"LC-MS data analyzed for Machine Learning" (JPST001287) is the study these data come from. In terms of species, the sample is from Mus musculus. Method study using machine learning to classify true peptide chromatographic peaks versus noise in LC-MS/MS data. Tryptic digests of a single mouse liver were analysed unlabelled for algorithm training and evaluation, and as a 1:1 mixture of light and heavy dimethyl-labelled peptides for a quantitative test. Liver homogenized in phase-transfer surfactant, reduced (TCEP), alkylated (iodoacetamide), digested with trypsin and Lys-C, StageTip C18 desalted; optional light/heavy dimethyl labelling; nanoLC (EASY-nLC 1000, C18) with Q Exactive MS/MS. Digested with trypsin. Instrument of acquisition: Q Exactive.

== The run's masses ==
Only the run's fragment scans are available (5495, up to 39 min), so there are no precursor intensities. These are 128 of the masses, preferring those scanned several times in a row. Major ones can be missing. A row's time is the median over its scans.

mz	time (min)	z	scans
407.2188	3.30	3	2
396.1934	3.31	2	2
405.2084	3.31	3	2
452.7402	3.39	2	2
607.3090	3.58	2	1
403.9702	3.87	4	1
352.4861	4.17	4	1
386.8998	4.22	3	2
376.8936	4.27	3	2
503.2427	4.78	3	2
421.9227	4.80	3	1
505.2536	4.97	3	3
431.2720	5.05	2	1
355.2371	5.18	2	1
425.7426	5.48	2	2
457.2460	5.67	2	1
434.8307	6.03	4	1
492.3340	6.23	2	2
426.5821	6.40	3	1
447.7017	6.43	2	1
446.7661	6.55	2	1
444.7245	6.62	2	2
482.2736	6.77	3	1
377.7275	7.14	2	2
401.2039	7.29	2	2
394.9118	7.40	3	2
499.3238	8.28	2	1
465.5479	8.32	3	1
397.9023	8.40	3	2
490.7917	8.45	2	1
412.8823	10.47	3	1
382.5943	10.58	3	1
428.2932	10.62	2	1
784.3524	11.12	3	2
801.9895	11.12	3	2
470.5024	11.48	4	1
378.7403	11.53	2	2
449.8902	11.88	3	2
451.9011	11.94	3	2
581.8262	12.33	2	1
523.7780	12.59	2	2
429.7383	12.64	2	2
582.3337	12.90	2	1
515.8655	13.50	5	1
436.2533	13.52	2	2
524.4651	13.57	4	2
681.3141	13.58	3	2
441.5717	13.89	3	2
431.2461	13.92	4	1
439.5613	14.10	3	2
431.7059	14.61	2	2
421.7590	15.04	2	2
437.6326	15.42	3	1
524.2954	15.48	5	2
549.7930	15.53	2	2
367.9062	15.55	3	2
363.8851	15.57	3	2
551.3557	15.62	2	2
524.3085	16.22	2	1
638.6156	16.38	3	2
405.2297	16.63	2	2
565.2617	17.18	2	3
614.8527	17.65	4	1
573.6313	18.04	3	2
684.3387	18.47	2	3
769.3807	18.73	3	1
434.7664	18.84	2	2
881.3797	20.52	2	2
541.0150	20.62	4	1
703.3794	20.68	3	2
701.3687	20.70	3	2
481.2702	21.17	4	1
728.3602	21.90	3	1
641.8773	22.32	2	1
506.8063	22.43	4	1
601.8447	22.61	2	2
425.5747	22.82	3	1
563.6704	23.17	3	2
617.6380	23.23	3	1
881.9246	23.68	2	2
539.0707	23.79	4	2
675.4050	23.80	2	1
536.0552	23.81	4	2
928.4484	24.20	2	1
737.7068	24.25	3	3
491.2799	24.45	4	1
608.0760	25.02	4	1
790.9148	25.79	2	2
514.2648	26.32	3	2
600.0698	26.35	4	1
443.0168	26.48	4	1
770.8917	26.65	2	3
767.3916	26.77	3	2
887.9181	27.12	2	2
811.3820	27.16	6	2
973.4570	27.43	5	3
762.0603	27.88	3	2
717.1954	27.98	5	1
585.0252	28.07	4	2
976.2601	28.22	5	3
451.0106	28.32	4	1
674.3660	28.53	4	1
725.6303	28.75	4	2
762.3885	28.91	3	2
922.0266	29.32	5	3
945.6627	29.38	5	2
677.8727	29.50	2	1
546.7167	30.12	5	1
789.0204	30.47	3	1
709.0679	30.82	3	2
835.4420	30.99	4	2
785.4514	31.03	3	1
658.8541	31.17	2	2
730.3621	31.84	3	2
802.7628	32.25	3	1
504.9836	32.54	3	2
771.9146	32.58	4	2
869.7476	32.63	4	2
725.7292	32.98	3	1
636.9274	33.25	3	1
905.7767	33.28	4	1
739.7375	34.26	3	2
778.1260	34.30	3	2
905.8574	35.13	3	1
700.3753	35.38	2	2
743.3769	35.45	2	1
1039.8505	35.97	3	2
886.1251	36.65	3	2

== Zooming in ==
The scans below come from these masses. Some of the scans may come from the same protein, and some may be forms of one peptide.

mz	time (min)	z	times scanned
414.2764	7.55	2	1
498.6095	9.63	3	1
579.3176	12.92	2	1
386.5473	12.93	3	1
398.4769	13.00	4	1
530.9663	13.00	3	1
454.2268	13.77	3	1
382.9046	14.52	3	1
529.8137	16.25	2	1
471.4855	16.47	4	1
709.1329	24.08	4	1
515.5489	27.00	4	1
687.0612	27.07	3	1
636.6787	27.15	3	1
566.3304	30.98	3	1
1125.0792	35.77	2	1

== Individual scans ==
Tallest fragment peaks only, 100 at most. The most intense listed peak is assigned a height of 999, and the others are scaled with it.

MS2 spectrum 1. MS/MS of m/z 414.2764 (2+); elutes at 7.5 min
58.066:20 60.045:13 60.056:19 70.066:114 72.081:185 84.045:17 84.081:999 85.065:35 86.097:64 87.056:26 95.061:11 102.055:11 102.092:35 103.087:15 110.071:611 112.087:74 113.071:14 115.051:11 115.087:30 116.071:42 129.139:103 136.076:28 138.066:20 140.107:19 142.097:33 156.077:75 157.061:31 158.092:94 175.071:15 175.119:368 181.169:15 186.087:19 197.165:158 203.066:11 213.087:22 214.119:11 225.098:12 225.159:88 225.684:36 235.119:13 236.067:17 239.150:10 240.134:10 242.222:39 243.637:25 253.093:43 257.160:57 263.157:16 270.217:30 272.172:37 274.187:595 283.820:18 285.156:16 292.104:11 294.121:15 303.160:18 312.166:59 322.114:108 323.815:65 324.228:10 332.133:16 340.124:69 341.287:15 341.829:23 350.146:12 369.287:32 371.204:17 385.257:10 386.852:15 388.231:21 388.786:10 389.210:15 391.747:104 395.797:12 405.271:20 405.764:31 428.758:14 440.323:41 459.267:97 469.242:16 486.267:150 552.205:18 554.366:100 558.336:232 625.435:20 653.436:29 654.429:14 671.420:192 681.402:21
Labelled peaks: 175.119 y1, 274.187 y2, 388.231 y3, 459.267 y4, 558.336 y5, 671.420 y6, 270.217 b2, 369.287 b3, 440.323 b4, 554.366 b5, 653.436 b6, 158.092 y1-NH3, 257.160 y2-NH3, 371.204 y3-NH3, 129.139 a1, 242.222 a2, 341.287 a3, 625.435 a6, 405.271 parent-H2O^2, 405.764 parent-NH3^2, 285.156 internal VAN, 72.081 Imm-V, 84.081 Imm-K-NH3, 86.097 Imm-L/I, 87.056 Imm-N, 112.087 Imm-R-NH3
Assignment: (+28.03)-KLVANVR - probable, 85% / K(+28.03)LVANVR - unlikely, 5%
Localization is not certain.
From: Long-chain fatty acid transport protein 5 (Slc27a5, Q4LDG0)

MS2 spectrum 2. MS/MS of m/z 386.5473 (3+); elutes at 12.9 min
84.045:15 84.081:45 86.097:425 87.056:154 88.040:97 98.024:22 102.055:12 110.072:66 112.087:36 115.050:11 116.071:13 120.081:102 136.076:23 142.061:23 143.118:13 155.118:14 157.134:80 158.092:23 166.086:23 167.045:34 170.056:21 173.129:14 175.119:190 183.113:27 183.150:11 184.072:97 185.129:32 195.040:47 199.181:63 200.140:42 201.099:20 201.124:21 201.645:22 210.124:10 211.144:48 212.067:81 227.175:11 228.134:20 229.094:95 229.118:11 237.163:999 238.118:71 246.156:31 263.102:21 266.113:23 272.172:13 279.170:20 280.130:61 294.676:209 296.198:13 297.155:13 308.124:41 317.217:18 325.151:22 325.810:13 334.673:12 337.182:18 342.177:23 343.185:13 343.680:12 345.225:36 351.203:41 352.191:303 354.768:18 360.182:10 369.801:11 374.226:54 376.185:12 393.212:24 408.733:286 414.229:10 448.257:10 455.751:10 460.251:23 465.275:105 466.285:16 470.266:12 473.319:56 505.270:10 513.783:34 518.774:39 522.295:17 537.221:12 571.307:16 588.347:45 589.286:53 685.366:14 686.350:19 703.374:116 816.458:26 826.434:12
Labelled peaks: 175.119 y1, 246.156 y2, 201.645 y3^2, 473.319 y4, 237.163 y4^2, 588.347 y5, 294.676 y5^2, 703.374 y6, 352.191 y6^2, 816.458 y7, 408.733 y7^2, 465.275 y8^2, 522.295 y9^2, 229.094 b2, 342.177 b3, 158.092 y1-NH3, 685.366 y6-H2O, 686.350 y6-NH3, 343.185 y6-H2O^2, 343.680 y6-NH3^2, 513.783 y9-NH3^2, 212.067 b2-NH3, 325.151 b3-NH3, 87.056 a1, 201.099 a2, 199.181 internal LI-CO, 200.140 internal NL-CO, 201.124 internal ID-CO, 227.175 internal LI, 228.134 internal NL, 229.118 internal ID, 86.097 Imm-L/I, 88.040 Imm-D, 112.087 Imm-R-NH3
Assignment: NNLIDDAK(+28.03)AR - probable, 90%
From: Peroxisomal coenzyme A diphosphatase NUDT7 (Nudt7, Q99P30)

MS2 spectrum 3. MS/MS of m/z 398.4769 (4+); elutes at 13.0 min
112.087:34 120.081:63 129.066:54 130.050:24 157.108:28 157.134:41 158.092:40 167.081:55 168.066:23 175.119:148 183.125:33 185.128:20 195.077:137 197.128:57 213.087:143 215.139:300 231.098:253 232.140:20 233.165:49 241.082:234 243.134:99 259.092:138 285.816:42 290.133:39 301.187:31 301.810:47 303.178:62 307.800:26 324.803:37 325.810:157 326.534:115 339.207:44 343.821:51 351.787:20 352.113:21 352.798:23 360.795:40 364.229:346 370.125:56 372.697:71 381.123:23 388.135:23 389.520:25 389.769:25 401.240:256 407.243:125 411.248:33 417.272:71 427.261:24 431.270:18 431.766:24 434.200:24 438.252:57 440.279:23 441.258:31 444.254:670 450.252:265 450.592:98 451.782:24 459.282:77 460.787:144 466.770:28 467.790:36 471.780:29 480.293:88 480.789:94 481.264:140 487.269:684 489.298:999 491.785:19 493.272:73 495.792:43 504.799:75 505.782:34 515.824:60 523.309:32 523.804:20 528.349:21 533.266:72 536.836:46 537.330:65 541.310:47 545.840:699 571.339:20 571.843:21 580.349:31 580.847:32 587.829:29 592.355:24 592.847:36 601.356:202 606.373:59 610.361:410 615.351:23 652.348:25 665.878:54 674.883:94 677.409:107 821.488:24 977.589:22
Labelled peaks: 175.119 y1, 232.140 y2, 303.178 y3, 606.373 y5, 677.409 y6, 339.207 y6^2, 417.272 y7^2, 460.787 y8^2, 977.589 y9, 489.298 y9^2, 326.534 y9^3, 545.840 y10^2, 364.229 y10^3, 610.361 y11^2, 407.243 y11^3, 674.883 y12^2, 243.134 b2, 157.108 y1-H2O, 158.092 y1-NH3, 451.782 y8-H2O^2, 480.293 y9-H2O^2, 480.789 y9-NH3^2, 536.836 y10-H2O^2, 537.330 y10-NH3^2, 601.356 y11-H2O^2, 665.878 y12-H2O^2, 215.139 a2, 129.066 internal AG, 231.098 internal EE-CO, 241.082 internal EE-H2O, 259.092 internal EE, 301.187 internal GSK(+28.03), 370.125 internal EEE-H2O, 388.135 internal EEE, 112.087 Imm-R-NH3, 120.081 Imm-F
Assignment: IEEELGSK(+28.03)AK(+28.03)FAGR - probable, 90%
From: Alpha-enolase (Eno1, P17182)

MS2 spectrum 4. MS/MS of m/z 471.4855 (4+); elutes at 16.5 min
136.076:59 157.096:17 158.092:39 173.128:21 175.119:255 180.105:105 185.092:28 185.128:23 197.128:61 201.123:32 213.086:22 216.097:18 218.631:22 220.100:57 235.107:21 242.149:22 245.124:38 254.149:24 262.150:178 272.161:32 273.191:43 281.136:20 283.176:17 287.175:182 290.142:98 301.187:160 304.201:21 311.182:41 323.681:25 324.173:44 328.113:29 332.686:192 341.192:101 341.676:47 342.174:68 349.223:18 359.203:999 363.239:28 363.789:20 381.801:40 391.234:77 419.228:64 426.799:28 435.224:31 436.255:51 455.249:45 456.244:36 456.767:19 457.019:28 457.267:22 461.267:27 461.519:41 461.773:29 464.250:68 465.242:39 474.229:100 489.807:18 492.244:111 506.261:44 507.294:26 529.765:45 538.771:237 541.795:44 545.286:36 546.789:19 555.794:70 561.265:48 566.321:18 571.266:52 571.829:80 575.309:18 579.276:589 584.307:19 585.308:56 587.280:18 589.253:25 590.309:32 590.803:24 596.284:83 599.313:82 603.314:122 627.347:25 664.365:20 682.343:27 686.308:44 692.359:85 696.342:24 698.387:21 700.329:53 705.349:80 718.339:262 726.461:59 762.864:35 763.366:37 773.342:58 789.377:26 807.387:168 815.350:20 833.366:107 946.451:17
Labelled peaks: 175.119 y1, 262.150 y2, 359.203 y3, 180.105 y3^2, 474.229 y4, 589.253 y5, 686.308 y6, 773.342 y7, 465.242 y8^2, 538.771 y9^2, 596.284 y10^2, 301.187 b3, 464.250 b4, 579.276 b5, 290.142 b5^2, 692.359 b6, 807.387 b7, 555.794 b9^2, 599.313 b10^2, 705.349 b12^2, 762.864 b13^2, 158.092 y1-NH3, 245.124 y2-NH3, 341.192 y3-H2O, 342.174 y3-NH3, 529.765 y9-H2O^2, 587.280 y10-H2O^2, 283.176 b3-H2O, 561.265 b5-H2O, 281.136 b5-H2O^2, 789.377 b7-H2O, 546.789 b9-H2O^2, 590.309 b10-H2O^2, 696.342 b12-H2O^2, 273.191 a3, 436.255 a4, 664.365 a6, 157.096 internal SP-CO, 185.092 internal SP, 213.086 internal PD, 304.201 internal FK(+28.03), 328.113 internal PDD, 391.234 internal FK(+28.03)S, 419.228 internal DFK(+28.03), 435.224 internal K(+28.03)YD, 456.244 internal K(+28.03)SPD, 492.244 internal GK(+28.03)YD, 506.261 internal DFK(+28.03)S, 136.076 Imm-Y, 763.366 b13^2+i
Assignment: SGK(+28.03)YDLDFK(+28.03)SPDDPSR - probable, 85%
From: Alpha-enolase (Eno1, P17182)

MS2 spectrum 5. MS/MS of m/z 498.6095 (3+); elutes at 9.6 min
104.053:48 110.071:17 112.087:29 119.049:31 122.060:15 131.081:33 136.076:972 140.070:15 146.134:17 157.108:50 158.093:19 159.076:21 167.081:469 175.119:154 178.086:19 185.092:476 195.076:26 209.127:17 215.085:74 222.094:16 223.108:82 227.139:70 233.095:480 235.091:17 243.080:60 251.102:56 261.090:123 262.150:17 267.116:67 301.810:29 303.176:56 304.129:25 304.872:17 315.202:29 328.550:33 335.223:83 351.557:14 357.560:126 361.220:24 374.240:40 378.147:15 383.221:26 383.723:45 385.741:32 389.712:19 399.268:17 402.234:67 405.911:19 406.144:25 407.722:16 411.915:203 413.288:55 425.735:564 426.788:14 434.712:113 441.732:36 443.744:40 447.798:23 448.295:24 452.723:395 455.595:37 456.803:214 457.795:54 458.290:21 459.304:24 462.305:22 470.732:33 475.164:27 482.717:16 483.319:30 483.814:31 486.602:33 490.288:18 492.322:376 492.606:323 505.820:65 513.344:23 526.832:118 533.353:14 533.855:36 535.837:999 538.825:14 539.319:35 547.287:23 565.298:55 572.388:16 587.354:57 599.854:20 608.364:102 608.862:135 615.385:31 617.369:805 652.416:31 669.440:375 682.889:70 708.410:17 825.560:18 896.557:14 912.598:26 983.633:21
Labelled peaks: 175.119 y1, 303.176 y3, 459.304 y4, 572.388 y5, 669.440 y6, 335.223 y6^2, 825.560 y7, 413.288 y7^2, 912.598 y8, 456.803 y8^2, 983.633 y9, 492.322 y9^2, 535.837 y10^2, 357.560 y10^3, 617.369 y11^2, 411.915 y11^3, 682.889 y12^2, 455.595 y12^3, 261.090 b2, 157.108 y1-H2O, 158.093 y1-NH3, 652.416 y6-NH3, 447.798 y8-H2O^2, 483.319 y9-H2O^2, 526.832 y10-H2O^2, 608.364 y11-H2O^2, 608.862 y11-NH3^2, 243.080 b2-H2O, 406.144 b3-H2O, 233.095 a2, 492.606 parent-H2O^3, 131.081 internal SA-CO, 159.076 internal SA, 223.108 internal YS-CO, 251.102 internal YS, 315.202 internal ASK(+28.03), 402.234 internal SASK(+28.03), 104.053 Imm-M, 112.087 Imm-R-NH3, 136.076 Imm-Y, 448.295 y8-H2O^2+i
Assignment: EMYSASK(+28.03)PLK(+28.03)GAR - probable, 90%
From: Adenosylhomocysteinase (Ahcy, P50247)

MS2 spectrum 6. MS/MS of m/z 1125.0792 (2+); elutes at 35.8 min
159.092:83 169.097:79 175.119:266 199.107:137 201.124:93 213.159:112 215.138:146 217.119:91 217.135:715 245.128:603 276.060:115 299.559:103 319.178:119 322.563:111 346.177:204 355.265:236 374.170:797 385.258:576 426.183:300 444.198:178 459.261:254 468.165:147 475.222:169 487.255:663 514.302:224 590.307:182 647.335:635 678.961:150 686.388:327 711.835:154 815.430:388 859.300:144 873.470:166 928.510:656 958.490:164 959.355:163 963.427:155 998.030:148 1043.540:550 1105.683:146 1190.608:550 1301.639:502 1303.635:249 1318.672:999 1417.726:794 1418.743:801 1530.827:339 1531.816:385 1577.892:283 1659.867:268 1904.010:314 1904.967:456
Labelled peaks: 175.119 y1, 385.258 y3, 514.302 y4, 686.388 y6, 815.430 y7, 928.510 y8, 1043.540 y9, 1190.608 y10, 1318.672 y11, 1417.726 y12, 1530.827 y13, 1659.867 y14, 1904.010 y16, 245.128 b2, 346.177 b3, 590.307 b5, 1301.639 y11-NH3, 1303.635 b11-H2O, 217.135 a2, 199.107 internal TP, 213.159 internal LV, 215.138 internal LT, 374.170 internal PFE, 459.261 internal LTPF, 475.222 internal TPFE, 487.255 internal PFEL
Assignment: MLTPFELVQFDIETAEPLR - confident, 99%
From: Long-chain fatty acid transport protein 5 (Slc27a5, Q4LDG0)

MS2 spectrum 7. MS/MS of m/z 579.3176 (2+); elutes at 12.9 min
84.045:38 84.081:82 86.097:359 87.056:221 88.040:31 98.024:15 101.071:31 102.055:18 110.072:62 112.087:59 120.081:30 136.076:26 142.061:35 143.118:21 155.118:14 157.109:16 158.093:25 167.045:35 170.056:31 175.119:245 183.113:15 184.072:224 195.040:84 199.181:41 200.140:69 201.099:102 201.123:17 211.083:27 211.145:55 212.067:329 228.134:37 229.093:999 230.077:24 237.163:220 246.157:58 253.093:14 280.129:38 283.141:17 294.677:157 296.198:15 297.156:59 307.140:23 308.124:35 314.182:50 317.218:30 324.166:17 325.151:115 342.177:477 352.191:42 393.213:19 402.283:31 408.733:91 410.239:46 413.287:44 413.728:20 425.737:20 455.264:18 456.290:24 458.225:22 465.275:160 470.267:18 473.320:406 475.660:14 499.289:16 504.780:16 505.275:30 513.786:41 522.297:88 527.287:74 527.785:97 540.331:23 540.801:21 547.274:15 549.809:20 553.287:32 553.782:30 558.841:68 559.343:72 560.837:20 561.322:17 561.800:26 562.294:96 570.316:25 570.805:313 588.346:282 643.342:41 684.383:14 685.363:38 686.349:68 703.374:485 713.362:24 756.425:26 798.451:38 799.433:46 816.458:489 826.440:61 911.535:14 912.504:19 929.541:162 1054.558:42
Same neutral mass as scan 2, at another charge and at about the same time. Shared peaks include that scan's y5, y5^2, y6, y6^2, y7, y7^2, y8^2 and y9^2.
Labelled peaks: 175.119 y1, 246.157 y2, 402.283 y3, 473.320 y4, 588.346 y5, 294.677 y5^2, 703.374 y6, 352.191 y6^2, 816.458 y7, 408.733 y7^2, 929.541 y8, 465.275 y8^2, 522.297 y9^2, 229.093 b2, 342.177 b3, 455.264 b4, 157.109 y1-H2O, 158.093 y1-NH3, 456.290 y4-NH3, 685.363 y6-H2O, 686.349 y6-NH3, 798.451 y7-H2O, 799.433 y7-NH3, 911.535 y8-H2O, 513.786 y9-NH3^2, 211.083 b2-H2O, 212.067 b2-NH3, 324.166 b3-H2O, 325.151 b3-NH3, 87.056 a1, 201.099 a2, 314.182 a3, 570.316 parent-H2O^2, 570.805 parent-NH3^2, 200.140 internal NL-CO, 228.134 internal NL, 458.225 internal DDAK(+28.03), 86.097 Imm-L/I, 88.040 Imm-D, 112.087 Imm-R-NH3
Assignment: NNLIDDAK(+28.03)AR - probable, 90%
From: Peroxisomal coenzyme A diphosphatase NUDT7 (Nudt7, Q99P30)

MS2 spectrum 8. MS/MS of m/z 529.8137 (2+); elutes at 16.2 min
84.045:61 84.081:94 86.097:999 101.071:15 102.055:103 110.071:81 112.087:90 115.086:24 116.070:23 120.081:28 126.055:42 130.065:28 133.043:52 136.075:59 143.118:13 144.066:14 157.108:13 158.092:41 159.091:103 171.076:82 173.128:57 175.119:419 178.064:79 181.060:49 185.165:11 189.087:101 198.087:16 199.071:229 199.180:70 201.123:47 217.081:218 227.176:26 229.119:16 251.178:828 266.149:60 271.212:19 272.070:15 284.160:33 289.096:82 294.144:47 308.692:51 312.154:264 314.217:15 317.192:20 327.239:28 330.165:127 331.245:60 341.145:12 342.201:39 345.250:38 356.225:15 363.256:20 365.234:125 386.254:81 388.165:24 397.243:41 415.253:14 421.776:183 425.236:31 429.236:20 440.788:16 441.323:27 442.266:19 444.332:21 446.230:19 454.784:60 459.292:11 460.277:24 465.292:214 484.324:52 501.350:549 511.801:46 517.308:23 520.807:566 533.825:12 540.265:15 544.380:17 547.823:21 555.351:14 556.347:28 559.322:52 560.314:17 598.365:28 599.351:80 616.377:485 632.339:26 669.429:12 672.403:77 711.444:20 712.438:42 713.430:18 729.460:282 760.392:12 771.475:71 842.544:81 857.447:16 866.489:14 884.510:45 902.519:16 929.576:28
Labelled peaks: 175.119 y1, 331.245 y2, 444.332 y3, 501.350 y4, 251.178 y4^2, 616.377 y5, 308.692 y5^2, 729.460 y6, 365.234 y6^2, 842.544 y7, 421.776 y7^2, 929.576 y8, 465.292 y8^2, 217.081 b2, 330.165 b3, 884.510 b8, 157.108 y1-H2O, 158.092 y1-NH3, 314.217 y2-NH3, 484.324 y4-NH3, 598.365 y5-H2O, 599.351 y5-NH3, 711.444 y6-H2O, 712.438 y6-NH3, 356.225 y6-H2O^2, 199.071 b2-H2O, 312.154 b3-H2O, 425.236 b4-H2O, 540.265 b5-H2O, 866.489 b8-H2O, 102.055 a1, 189.087 a2, 520.807 parent-H2O^2, 173.128 internal SL-CO, 199.180 internal LI-CO, 201.123 internal SL, 227.176 internal LI, 229.119 internal ID, 327.239 internal GIK(+28.03), 342.201 internal LID, 429.236 internal SLID, 442.266 internal DGIK(+28.03), 84.045 Imm-E-H2O, 86.097 Imm-L/I, 112.087 Imm-R-NH3
Assignment: ESLIDGIK(+28.03)R - probable, 90%
From: Adenosylhomocysteinase (Ahcy, P50247) (or a close relative)

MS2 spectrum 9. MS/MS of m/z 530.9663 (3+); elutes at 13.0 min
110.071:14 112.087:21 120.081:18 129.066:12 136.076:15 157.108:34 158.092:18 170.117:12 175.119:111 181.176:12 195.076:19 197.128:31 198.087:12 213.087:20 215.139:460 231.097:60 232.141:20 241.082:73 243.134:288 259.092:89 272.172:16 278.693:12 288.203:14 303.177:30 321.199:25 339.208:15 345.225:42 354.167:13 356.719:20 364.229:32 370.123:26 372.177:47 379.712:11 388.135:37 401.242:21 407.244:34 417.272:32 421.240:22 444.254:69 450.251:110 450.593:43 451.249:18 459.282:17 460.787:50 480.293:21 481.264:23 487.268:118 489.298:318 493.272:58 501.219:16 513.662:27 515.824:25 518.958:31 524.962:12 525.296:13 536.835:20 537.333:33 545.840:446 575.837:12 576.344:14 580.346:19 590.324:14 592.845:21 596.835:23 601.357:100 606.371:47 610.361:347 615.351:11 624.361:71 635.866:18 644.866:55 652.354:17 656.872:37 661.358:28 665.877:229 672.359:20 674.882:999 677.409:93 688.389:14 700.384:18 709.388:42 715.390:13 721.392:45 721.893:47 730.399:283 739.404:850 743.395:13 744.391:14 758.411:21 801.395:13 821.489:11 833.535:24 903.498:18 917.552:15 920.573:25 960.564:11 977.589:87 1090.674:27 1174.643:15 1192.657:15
Same neutral mass as scan 3, in a different charge state and at about the same time. Recurring here: scan 3's y7^2, y8^2, y9, y9^2, y10^2, y11^2, y11^3 and y12^2.
Labelled peaks: 175.119 y1, 232.141 y2, 303.177 y3, 606.371 y5, 677.409 y6, 339.208 y6^2, 833.535 y7, 417.272 y7^2, 920.573 y8, 460.787 y8^2, 977.589 y9, 489.298 y9^2, 1090.674 y10, 545.840 y10^2, 610.361 y11^2, 407.244 y11^3, 674.882 y12^2, 739.404 y13^2, 493.272 y13^3, 243.134 b2, 372.177 b3, 501.219 b4, 644.866 b11^2, 157.108 y1-H2O, 158.092 y1-NH3, 960.564 y9-NH3, 480.293 y9-H2O^2, 536.835 y10-H2O^2, 537.333 y10-NH3^2, 601.357 y11-H2O^2, 665.877 y12-H2O^2, 730.399 y13-H2O^2, 354.167 b3-H2O, 700.384 b13-NH3^2, 215.139 a2, 524.962 parent-H2O^3, 525.296 parent-NH3^3, 129.066 internal AG, 231.097 internal EE-CO, 241.082 internal EE-H2O, 259.092 internal EE, 370.123 internal EEE-H2O, 388.135 internal EEE, 112.087 Imm-R-NH3, 120.081 Imm-F
Assignment: IEEELGSK(+28.03)AK(+28.03)FAGR - probable, 90%
From: Alpha-enolase (Eno1, P17182)

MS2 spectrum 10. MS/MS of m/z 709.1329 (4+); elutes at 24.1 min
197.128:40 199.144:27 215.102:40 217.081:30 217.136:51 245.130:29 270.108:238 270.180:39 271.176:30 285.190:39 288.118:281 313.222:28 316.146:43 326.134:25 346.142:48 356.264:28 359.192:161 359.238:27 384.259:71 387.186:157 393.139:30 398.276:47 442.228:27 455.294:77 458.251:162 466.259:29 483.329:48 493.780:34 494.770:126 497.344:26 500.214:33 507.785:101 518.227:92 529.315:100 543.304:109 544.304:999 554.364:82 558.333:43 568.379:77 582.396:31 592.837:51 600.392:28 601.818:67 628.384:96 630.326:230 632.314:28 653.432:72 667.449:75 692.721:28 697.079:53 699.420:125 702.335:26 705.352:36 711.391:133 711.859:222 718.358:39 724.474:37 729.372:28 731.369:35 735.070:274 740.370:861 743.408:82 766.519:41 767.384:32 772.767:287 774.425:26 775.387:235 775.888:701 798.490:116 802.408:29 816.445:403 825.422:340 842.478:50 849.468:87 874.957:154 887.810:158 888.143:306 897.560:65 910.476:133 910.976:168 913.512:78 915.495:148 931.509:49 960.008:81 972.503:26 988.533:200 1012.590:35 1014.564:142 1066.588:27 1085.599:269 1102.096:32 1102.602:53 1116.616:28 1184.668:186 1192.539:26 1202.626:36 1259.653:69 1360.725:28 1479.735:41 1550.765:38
Labelled peaks: 359.238 y3, 558.333 y5, 718.358 y6, 775.387 y7, 931.509 y8, 466.259 y8^2, 988.533 y9, 494.770 y9^2, 544.304 y10^2, 1202.626 y11, 601.818 y11^2, 1259.653 y12, 630.326 y12^2, 711.859 y13^2, 1479.735 y14, 740.370 y14^2, 1550.765 y15, 775.888 y15^2, 825.422 y16^2, 874.957 y17^2, 910.476 y18^2, 960.008 y19^2, 1066.588 y21^2, 711.391 y21^3, 1102.096 y22^2, 735.070 y22^3, 772.767 y23^3, 849.468 y25^3, 887.810 y26^3, 288.118 b3, 387.186 b4, 518.227 b5, 915.495 b9, 458.251 b9^2, 1014.564 b10, 507.785 b10^2, 1085.599 b11, 543.304 b11^2, 1184.668 b12, 592.837 b12^2, 816.445 b17^2, 271.176 y2-NH3, 731.369 y14-H2O^2, 270.108 b3-H2O, 500.214 b5-H2O, 359.192 a4, 199.144 internal VV, 215.102 internal DV, 217.081 internal TD, 217.136 internal MI-CO, 245.130 internal MI, 270.180 internal VAV, 285.190 internal AGK(+28.03), 313.222 internal GK(+28.03)V, 346.142 internal DVM, 384.259 internal AGK(+28.03)V, 393.139 internal GYGD, 398.276 internal IAGK(+28.03), 888.143 y26^3+i, 910.976 y18^2+i, 1102.602 y22^2+i
Assignment: ATDVMIAGK(+28.03)VAVVAGYGDVGK(+28.03)GC(+57.02)AQALR - probable, 85%
From: Adenosylhomocysteinase (Ahcy, P50247)

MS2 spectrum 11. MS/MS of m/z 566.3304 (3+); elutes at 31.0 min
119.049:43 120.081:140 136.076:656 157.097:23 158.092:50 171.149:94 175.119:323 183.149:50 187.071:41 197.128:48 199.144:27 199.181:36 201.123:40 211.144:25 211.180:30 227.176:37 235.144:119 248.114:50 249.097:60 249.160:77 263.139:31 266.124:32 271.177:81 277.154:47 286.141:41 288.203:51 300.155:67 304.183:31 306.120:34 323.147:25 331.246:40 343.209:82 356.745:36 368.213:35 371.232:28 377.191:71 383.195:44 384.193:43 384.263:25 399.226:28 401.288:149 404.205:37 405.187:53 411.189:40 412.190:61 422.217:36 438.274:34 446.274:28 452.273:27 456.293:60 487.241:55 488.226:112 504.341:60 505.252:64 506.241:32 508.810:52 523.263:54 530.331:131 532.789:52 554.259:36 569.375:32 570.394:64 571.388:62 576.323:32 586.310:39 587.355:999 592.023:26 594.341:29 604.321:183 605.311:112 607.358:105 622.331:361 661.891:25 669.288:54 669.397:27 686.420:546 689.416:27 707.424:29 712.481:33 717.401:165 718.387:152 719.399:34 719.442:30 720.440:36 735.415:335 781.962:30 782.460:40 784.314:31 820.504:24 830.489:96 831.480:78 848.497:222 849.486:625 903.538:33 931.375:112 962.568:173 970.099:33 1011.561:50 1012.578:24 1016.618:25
Labelled peaks: 175.119 y1, 288.203 y2, 401.288 y3, 530.331 y4, 587.355 y5, 686.420 y6, 849.486 y7, 962.568 y8, 266.124 b2, 323.147 b3, 422.217 b4, 523.263 b5, 622.331 b6, 735.415 b7, 368.213 b7^2, 848.497 b8, 1011.561 b9, 158.092 y1-NH3, 271.177 y2-NH3, 384.263 y3-NH3, 669.397 y6-NH3, 707.424 y13-H2O^2, 248.114 b2-H2O, 249.097 b2-NH3, 306.120 b3-NH3, 404.205 b4-H2O, 405.187 b4-NH3, 505.252 b5-H2O, 506.241 b5-NH3, 604.321 b6-H2O, 717.401 b7-H2O, 718.387 b7-NH3, 830.489 b8-H2O, 831.480 b8-NH3, 594.341 a6, 820.504 a8, 157.097 internal GV, 187.071 internal GE, 199.181 internal IL-CO, 201.123 internal VT, 227.176 internal IL, 235.144 internal YV-CO, 249.160 internal LY-CO, 263.139 internal YV, 277.154 internal LY, 286.141 internal VGE, 300.155 internal GEI, 399.226 internal VGEI, 136.076 Imm-Y
Assignment: QHGVTVILYVGEILR - confident, 99%
From: Long-chain fatty acid transport protein 5 (Slc27a5, Q4LDG0)

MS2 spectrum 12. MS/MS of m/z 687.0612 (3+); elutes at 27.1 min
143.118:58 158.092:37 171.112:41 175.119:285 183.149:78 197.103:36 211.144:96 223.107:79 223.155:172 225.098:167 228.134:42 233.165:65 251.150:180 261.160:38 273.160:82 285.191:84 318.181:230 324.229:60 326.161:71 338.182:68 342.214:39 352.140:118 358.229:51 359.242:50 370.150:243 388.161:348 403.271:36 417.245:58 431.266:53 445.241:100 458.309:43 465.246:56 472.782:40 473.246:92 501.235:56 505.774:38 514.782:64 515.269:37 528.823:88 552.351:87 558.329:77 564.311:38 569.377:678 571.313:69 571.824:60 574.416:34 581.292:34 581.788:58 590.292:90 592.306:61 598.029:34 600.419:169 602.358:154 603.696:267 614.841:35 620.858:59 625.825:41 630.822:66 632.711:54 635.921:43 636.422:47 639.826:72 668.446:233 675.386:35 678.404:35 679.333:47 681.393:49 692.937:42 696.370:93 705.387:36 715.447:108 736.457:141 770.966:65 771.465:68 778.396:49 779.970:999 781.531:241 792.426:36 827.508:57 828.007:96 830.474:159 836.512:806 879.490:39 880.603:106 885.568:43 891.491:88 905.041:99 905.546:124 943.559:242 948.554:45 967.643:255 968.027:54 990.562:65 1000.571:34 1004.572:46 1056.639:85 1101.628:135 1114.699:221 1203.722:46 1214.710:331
Labelled peaks: 175.119 y1, 359.242 y3, 569.377 y5, 285.191 y5^2, 668.446 y6, 781.531 y7, 880.603 y8, 1114.699 y10, 635.921 y11^2, 692.937 y12^2, 736.457 y13^2, 779.970 y14^2, 836.512 y15^2, 905.041 y16^2, 603.696 y16^3, 948.554 y17^2, 632.711 y17^3, 388.161 b3, 473.246 b8^2, 590.292 b10^2, 639.826 b11^2, 696.370 b12^2, 158.092 y1-NH3, 342.214 y3-NH3, 552.351 y5-NH3, 770.966 y14-H2O^2, 771.465 y14-NH3^2, 827.508 y15-H2O^2, 828.007 y15-NH3^2, 370.150 b3-H2O, 581.292 b10-H2O^2, 630.822 b11-H2O^2, 223.107 a2, 681.393 parent-NH3^3, 183.149 internal PL-CO, 197.103 internal SH-CO, 211.144 internal PL, 223.155 internal HL-CO, 225.098 internal SH, 251.150 internal HL, 324.229 internal PLL, 338.182 internal SHL, 445.241 internal SSNK(+28.03), 636.422 y11^2+i, 905.546 y16^2+i
Assignment: YSHLSSNK(+28.03)FSVLVPLLAR - probable, 90%
From: Peroxisomal coenzyme A diphosphatase NUDT7 (Nudt7, Q99P30)

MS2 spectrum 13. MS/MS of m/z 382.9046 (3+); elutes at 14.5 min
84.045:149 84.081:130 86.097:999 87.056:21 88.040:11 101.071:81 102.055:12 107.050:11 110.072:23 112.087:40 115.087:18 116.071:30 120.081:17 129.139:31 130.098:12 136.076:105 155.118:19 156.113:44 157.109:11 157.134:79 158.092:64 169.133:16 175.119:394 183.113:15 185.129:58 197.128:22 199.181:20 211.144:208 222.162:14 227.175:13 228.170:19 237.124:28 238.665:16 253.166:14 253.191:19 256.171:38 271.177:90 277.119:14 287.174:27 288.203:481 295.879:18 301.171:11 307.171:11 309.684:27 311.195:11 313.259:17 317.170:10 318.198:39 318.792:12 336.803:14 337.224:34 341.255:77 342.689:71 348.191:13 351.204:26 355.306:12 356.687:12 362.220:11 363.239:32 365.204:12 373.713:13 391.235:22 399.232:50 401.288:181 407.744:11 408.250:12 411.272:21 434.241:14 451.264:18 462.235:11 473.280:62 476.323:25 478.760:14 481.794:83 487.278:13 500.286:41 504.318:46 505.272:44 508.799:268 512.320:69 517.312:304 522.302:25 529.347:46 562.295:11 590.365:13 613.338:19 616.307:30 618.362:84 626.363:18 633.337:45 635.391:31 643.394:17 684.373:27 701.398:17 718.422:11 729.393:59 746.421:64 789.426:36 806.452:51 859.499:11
Labelled peaks: 175.119 y1, 288.203 y2, 401.288 y3, 529.347 y4, 643.394 y5, 806.452 y6, 481.794 y7^2, 517.312 y8^2, 185.129 b2, 341.255 b3, 504.318 b4, 618.362 b5, 309.684 b5^2, 746.421 b6, 373.713 b6^2, 859.499 b7, 157.109 y1-H2O, 158.092 y1-NH3, 271.177 y2-NH3, 512.320 y4-NH3, 626.363 y5-NH3, 789.426 y6-NH3, 473.280 y7-NH3^2, 508.799 y8-NH3^2, 301.171 b5-NH3^2, 729.393 b6-NH3, 365.204 b6-NH3^2, 157.134 a2, 313.259 a3, 476.323 a4, 590.365 a5, 718.422 a6, 199.181 internal IL-CO, 227.175 internal IL, 228.170 internal AK(+28.03), 391.235 internal AK(+28.03)Y, 434.241 internal K(+28.03)YN, 562.295 internal K(+28.03)YNQ, 84.045 Imm-Q-NH3, 86.097 Imm-L/I, 87.056 Imm-N, 101.071 Imm-Q, 112.087 Imm-R-NH3, 136.076 Imm-Y
Assignment: LAK(+28.03)YNQILR - probable, 90%
From: Alpha-enolase (Eno1, P17182)

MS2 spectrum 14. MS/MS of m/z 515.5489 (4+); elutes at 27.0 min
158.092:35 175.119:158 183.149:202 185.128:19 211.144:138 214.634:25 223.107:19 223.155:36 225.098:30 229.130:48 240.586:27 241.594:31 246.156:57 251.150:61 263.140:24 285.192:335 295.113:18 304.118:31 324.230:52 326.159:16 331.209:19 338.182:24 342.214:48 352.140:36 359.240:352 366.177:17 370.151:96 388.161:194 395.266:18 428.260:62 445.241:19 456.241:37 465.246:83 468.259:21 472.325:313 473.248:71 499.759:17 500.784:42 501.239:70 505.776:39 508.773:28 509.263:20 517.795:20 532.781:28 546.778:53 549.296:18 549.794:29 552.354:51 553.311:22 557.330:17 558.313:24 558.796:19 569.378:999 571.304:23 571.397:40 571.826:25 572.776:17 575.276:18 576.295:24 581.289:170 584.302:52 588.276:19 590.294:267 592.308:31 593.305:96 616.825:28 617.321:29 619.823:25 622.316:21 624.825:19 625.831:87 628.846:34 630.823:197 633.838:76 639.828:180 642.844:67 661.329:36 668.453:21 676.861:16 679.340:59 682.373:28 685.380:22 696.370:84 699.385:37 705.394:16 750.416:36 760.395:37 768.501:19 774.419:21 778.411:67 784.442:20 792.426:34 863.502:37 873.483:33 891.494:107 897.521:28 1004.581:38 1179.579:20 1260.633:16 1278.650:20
The same neutral mass as scan 12, at another charge and at about the same time. Shared peaks include scan 12's b8^2, b10^2, b11^2, b12^2, y1, y3, y5 and y5^2.
Labelled peaks: 175.119 y1, 246.156 y2, 359.240 y3, 472.325 y4, 569.378 y5, 285.192 y5^2, 388.161 b3, 588.276 b5, 473.248 b8^2, 546.778 b9^2, 1179.579 b10, 590.294 b10^2, 1278.650 b11, 639.828 b11^2, 696.370 b12^2, 158.092 y1-NH3, 229.130 y2-NH3, 342.214 y3-NH3, 552.354 y5-NH3, 370.151 b3-H2O, 581.289 b10-H2O^2, 1260.633 b11-H2O, 630.823 b11-H2O^2, 223.107 a2, 183.149 internal PL-CO, 185.128 internal LA, 211.144 internal PL, 223.155 internal HL-CO, 225.098 internal SH, 251.150 internal HL, 324.230 internal PLL, 338.182 internal SHL, 395.266 internal PLLA, 445.241 internal SSNK(+28.03)
Assignment: YSHLSSNK(+28.03)FSVLVPLLAR - probable, 85%
From: Peroxisomal coenzyme A diphosphatase NUDT7 (Nudt7, Q99P30)

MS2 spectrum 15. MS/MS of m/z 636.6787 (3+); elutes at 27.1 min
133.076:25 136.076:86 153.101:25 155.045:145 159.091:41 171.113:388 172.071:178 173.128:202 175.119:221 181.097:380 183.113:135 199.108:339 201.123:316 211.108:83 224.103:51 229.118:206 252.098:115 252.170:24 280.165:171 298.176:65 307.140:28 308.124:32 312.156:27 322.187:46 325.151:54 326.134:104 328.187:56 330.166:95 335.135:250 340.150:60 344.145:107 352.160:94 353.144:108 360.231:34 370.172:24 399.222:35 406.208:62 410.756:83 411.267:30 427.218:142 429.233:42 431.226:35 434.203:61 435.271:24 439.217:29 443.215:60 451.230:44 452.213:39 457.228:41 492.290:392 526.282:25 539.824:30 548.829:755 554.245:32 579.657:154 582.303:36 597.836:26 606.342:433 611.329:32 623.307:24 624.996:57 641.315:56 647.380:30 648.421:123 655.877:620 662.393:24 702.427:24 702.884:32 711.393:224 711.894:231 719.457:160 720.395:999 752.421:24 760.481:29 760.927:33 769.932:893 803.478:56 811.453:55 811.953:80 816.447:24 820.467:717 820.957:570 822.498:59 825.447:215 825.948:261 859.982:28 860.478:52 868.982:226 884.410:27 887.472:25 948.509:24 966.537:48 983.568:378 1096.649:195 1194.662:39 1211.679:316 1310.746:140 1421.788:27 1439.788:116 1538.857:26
Labelled peaks: 175.119 y1, 322.187 y2, 435.271 y3, 492.290 y4, 648.421 y5, 719.457 y6, 360.231 y6^2, 410.756 y7^2, 983.568 y8, 1096.649 y9, 548.829 y9^2, 1211.679 y10, 606.342 y10^2, 1310.746 y11, 655.877 y11^2, 1439.788 y12, 720.395 y12^2, 1538.857 y13, 769.932 y13^2, 868.982 y15^2, 579.657 y15^3, 172.071 b2, 370.172 b4, 702.427 y6-NH3, 803.478 y7-NH3, 966.537 y8-NH3, 539.824 y9-H2O^2, 1421.788 y12-H2O, 711.393 y12-H2O^2, 760.927 y13-H2O^2, 811.453 y14-H2O^2, 859.982 y15-H2O^2, 155.045 b2-NH3, 252.098 b3-NH3, 352.160 b4-H2O, 353.144 b4-NH3, 451.230 b5-H2O, 452.213 b5-NH3, 171.113 internal GL, 173.128 internal TV-CO, 181.097 internal PT-H2O, 183.113 internal TV-H2O, 199.108 internal PT, 201.123 internal TV, 211.108 internal VE-H2O, 229.118 internal VE, 280.165 internal PTV-H2O, 298.176 internal PTV, 312.156 internal TVE-H2O, 326.134 internal EVD-H2O, 328.187 internal VEV, 330.166 internal TVE, 344.145 internal EVD, 427.218 internal PTVE, 429.233 internal TVEV, 443.215 internal VEVD, 457.228 internal EVDL, 641.315 internal PTVEVD, 136.076 Imm-Y, 711.894 y12-H2O^2+i, 811.953 y14-H2O^2+i, 860.478 y15-H2O^2+i
Assignment: GNPTVEVDLYTAK(+28.03)GLFR - probable, 90%
From: Alpha-enolase (Eno1, P17182) (or a close relative)

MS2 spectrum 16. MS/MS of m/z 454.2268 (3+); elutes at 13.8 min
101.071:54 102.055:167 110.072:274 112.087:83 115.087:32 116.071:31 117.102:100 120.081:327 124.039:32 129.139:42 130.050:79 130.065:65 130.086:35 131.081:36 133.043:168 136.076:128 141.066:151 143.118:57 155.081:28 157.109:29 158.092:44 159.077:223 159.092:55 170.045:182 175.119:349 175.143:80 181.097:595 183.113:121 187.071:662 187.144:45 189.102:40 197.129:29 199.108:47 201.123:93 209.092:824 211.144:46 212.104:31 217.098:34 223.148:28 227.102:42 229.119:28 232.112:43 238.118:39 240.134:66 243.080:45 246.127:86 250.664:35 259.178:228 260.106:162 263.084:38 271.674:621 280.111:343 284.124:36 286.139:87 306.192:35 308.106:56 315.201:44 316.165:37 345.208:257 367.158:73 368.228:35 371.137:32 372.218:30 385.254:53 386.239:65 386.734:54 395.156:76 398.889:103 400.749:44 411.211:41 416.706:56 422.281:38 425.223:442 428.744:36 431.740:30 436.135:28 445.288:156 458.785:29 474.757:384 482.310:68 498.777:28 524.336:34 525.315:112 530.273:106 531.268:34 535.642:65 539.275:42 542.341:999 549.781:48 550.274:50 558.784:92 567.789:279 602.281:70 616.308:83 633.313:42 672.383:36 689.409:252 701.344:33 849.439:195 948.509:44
Labelled peaks: 175.119 y1, 445.288 y4, 223.148 y4^2, 542.341 y5, 271.674 y5^2, 689.409 y6, 345.208 y6^2, 849.439 y7, 425.223 y7^2, 948.509 y8, 474.757 y8^2, 539.275 y9^2, 567.789 y10^2, 411.211 y11^3, 227.102 b2, 284.124 b3, 157.109 y1-H2O, 158.092 y1-NH3, 525.315 y5-NH3, 672.383 y6-NH3, 416.706 y7-NH3^2, 530.273 y9-H2O^2, 558.784 y10-H2O^2, 209.092 b2-H2O, 395.156 b4-H2O, 102.055 a1, 199.108 a2, 155.081 internal PG, 159.077 internal GE-CO, 187.071 internal GE, 201.123 internal EV-CO, 212.104 internal PGG, 229.119 internal EV, 232.112 internal VC(+57.02)-CO, 260.106 internal VC(+57.02), 280.111 internal C(+57.02)F-CO, 286.139 internal GEV, 308.106 internal C(+57.02)F, 368.228 internal PGGK(+28.03), 112.087 Imm-R-NH3, 120.081 Imm-F, 133.043 Imm-C(cam)
Assignment: EPGEVC(+57.02)FPGGK(+28.03)R - probable, 85%
From: Peroxisomal coenzyme A diphosphatase NUDT7 (Nudt7, Q99P30)

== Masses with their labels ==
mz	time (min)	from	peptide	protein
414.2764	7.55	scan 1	(+28.03)-KLVANVR (site uncertain)	Slc27a5
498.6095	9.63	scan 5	EMYSASK(+28.03)PLK(+28.03)GAR	Ahcy
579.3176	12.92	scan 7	NNLIDDAK(+28.03)AR	Nudt7
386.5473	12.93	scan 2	NNLIDDAK(+28.03)AR	Nudt7
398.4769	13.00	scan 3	IEEELGSK(+28.03)AK(+28.03)FAGR	Eno1
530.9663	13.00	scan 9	IEEELGSK(+28.03)AK(+28.03)FAGR	Eno1
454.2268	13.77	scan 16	EPGEVC(+57.02)FPGGK(+28.03)R	Nudt7
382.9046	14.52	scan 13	LAK(+28.03)YNQILR	Eno1
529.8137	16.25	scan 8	ESLIDGIK(+28.03)R	Ahcy (or a close relative)
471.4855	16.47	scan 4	SGK(+28.03)YDLDFK(+28.03)SPDDPSR	Eno1
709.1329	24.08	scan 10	ATDVMIAGK(+28.03)VAVVAGYGDVGK(+28.03)GC(+57.02)AQALR	Ahcy
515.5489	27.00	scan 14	YSHLSSNK(+28.03)FSVLVPLLAR	Nudt7
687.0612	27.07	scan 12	YSHLSSNK(+28.03)FSVLVPLLAR	Nudt7
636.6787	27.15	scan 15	GNPTVEVDLYTAK(+28.03)GLFR	Eno1 (or a close relative)
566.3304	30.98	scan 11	QHGVTVILYVGEILR	Slc27a5
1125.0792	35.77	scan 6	MLTPFELVQFDIETAEPLR	Slc27a5

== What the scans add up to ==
- Scans 1, 6 and 11: 3 peptides of Long-chain fatty acid transport protein 5 (Slc27a5, Q4LDG0). These scans cover residues 372-386, 459-477 and 517-523 of its 689 residues.
- Scans 2, 7, 12, 14 and 16: 3 peptides of Peroxisomal coenzyme A diphosphatase NUDT7 (Nudt7, Q99P30). These scans cover residues 13-22, 32-49 and 67-78 of its 236 residues.
- Scans 3, 4, 9, 13 and 15: 4 peptides of Alpha-enolase (Eno1, P17182). These scans cover residues 16-32, 254-269 and 404-426 of its 434 residues. 1 of the peptides could also come from a close relative.
- Scans 5, 8 and 10: 3 peptides of Adenosylhomocysteinase (Ahcy, P50247). These scans cover residues 37-49 and 197-233 of its 432 residues. 1 of the peptides could also come from a close relative.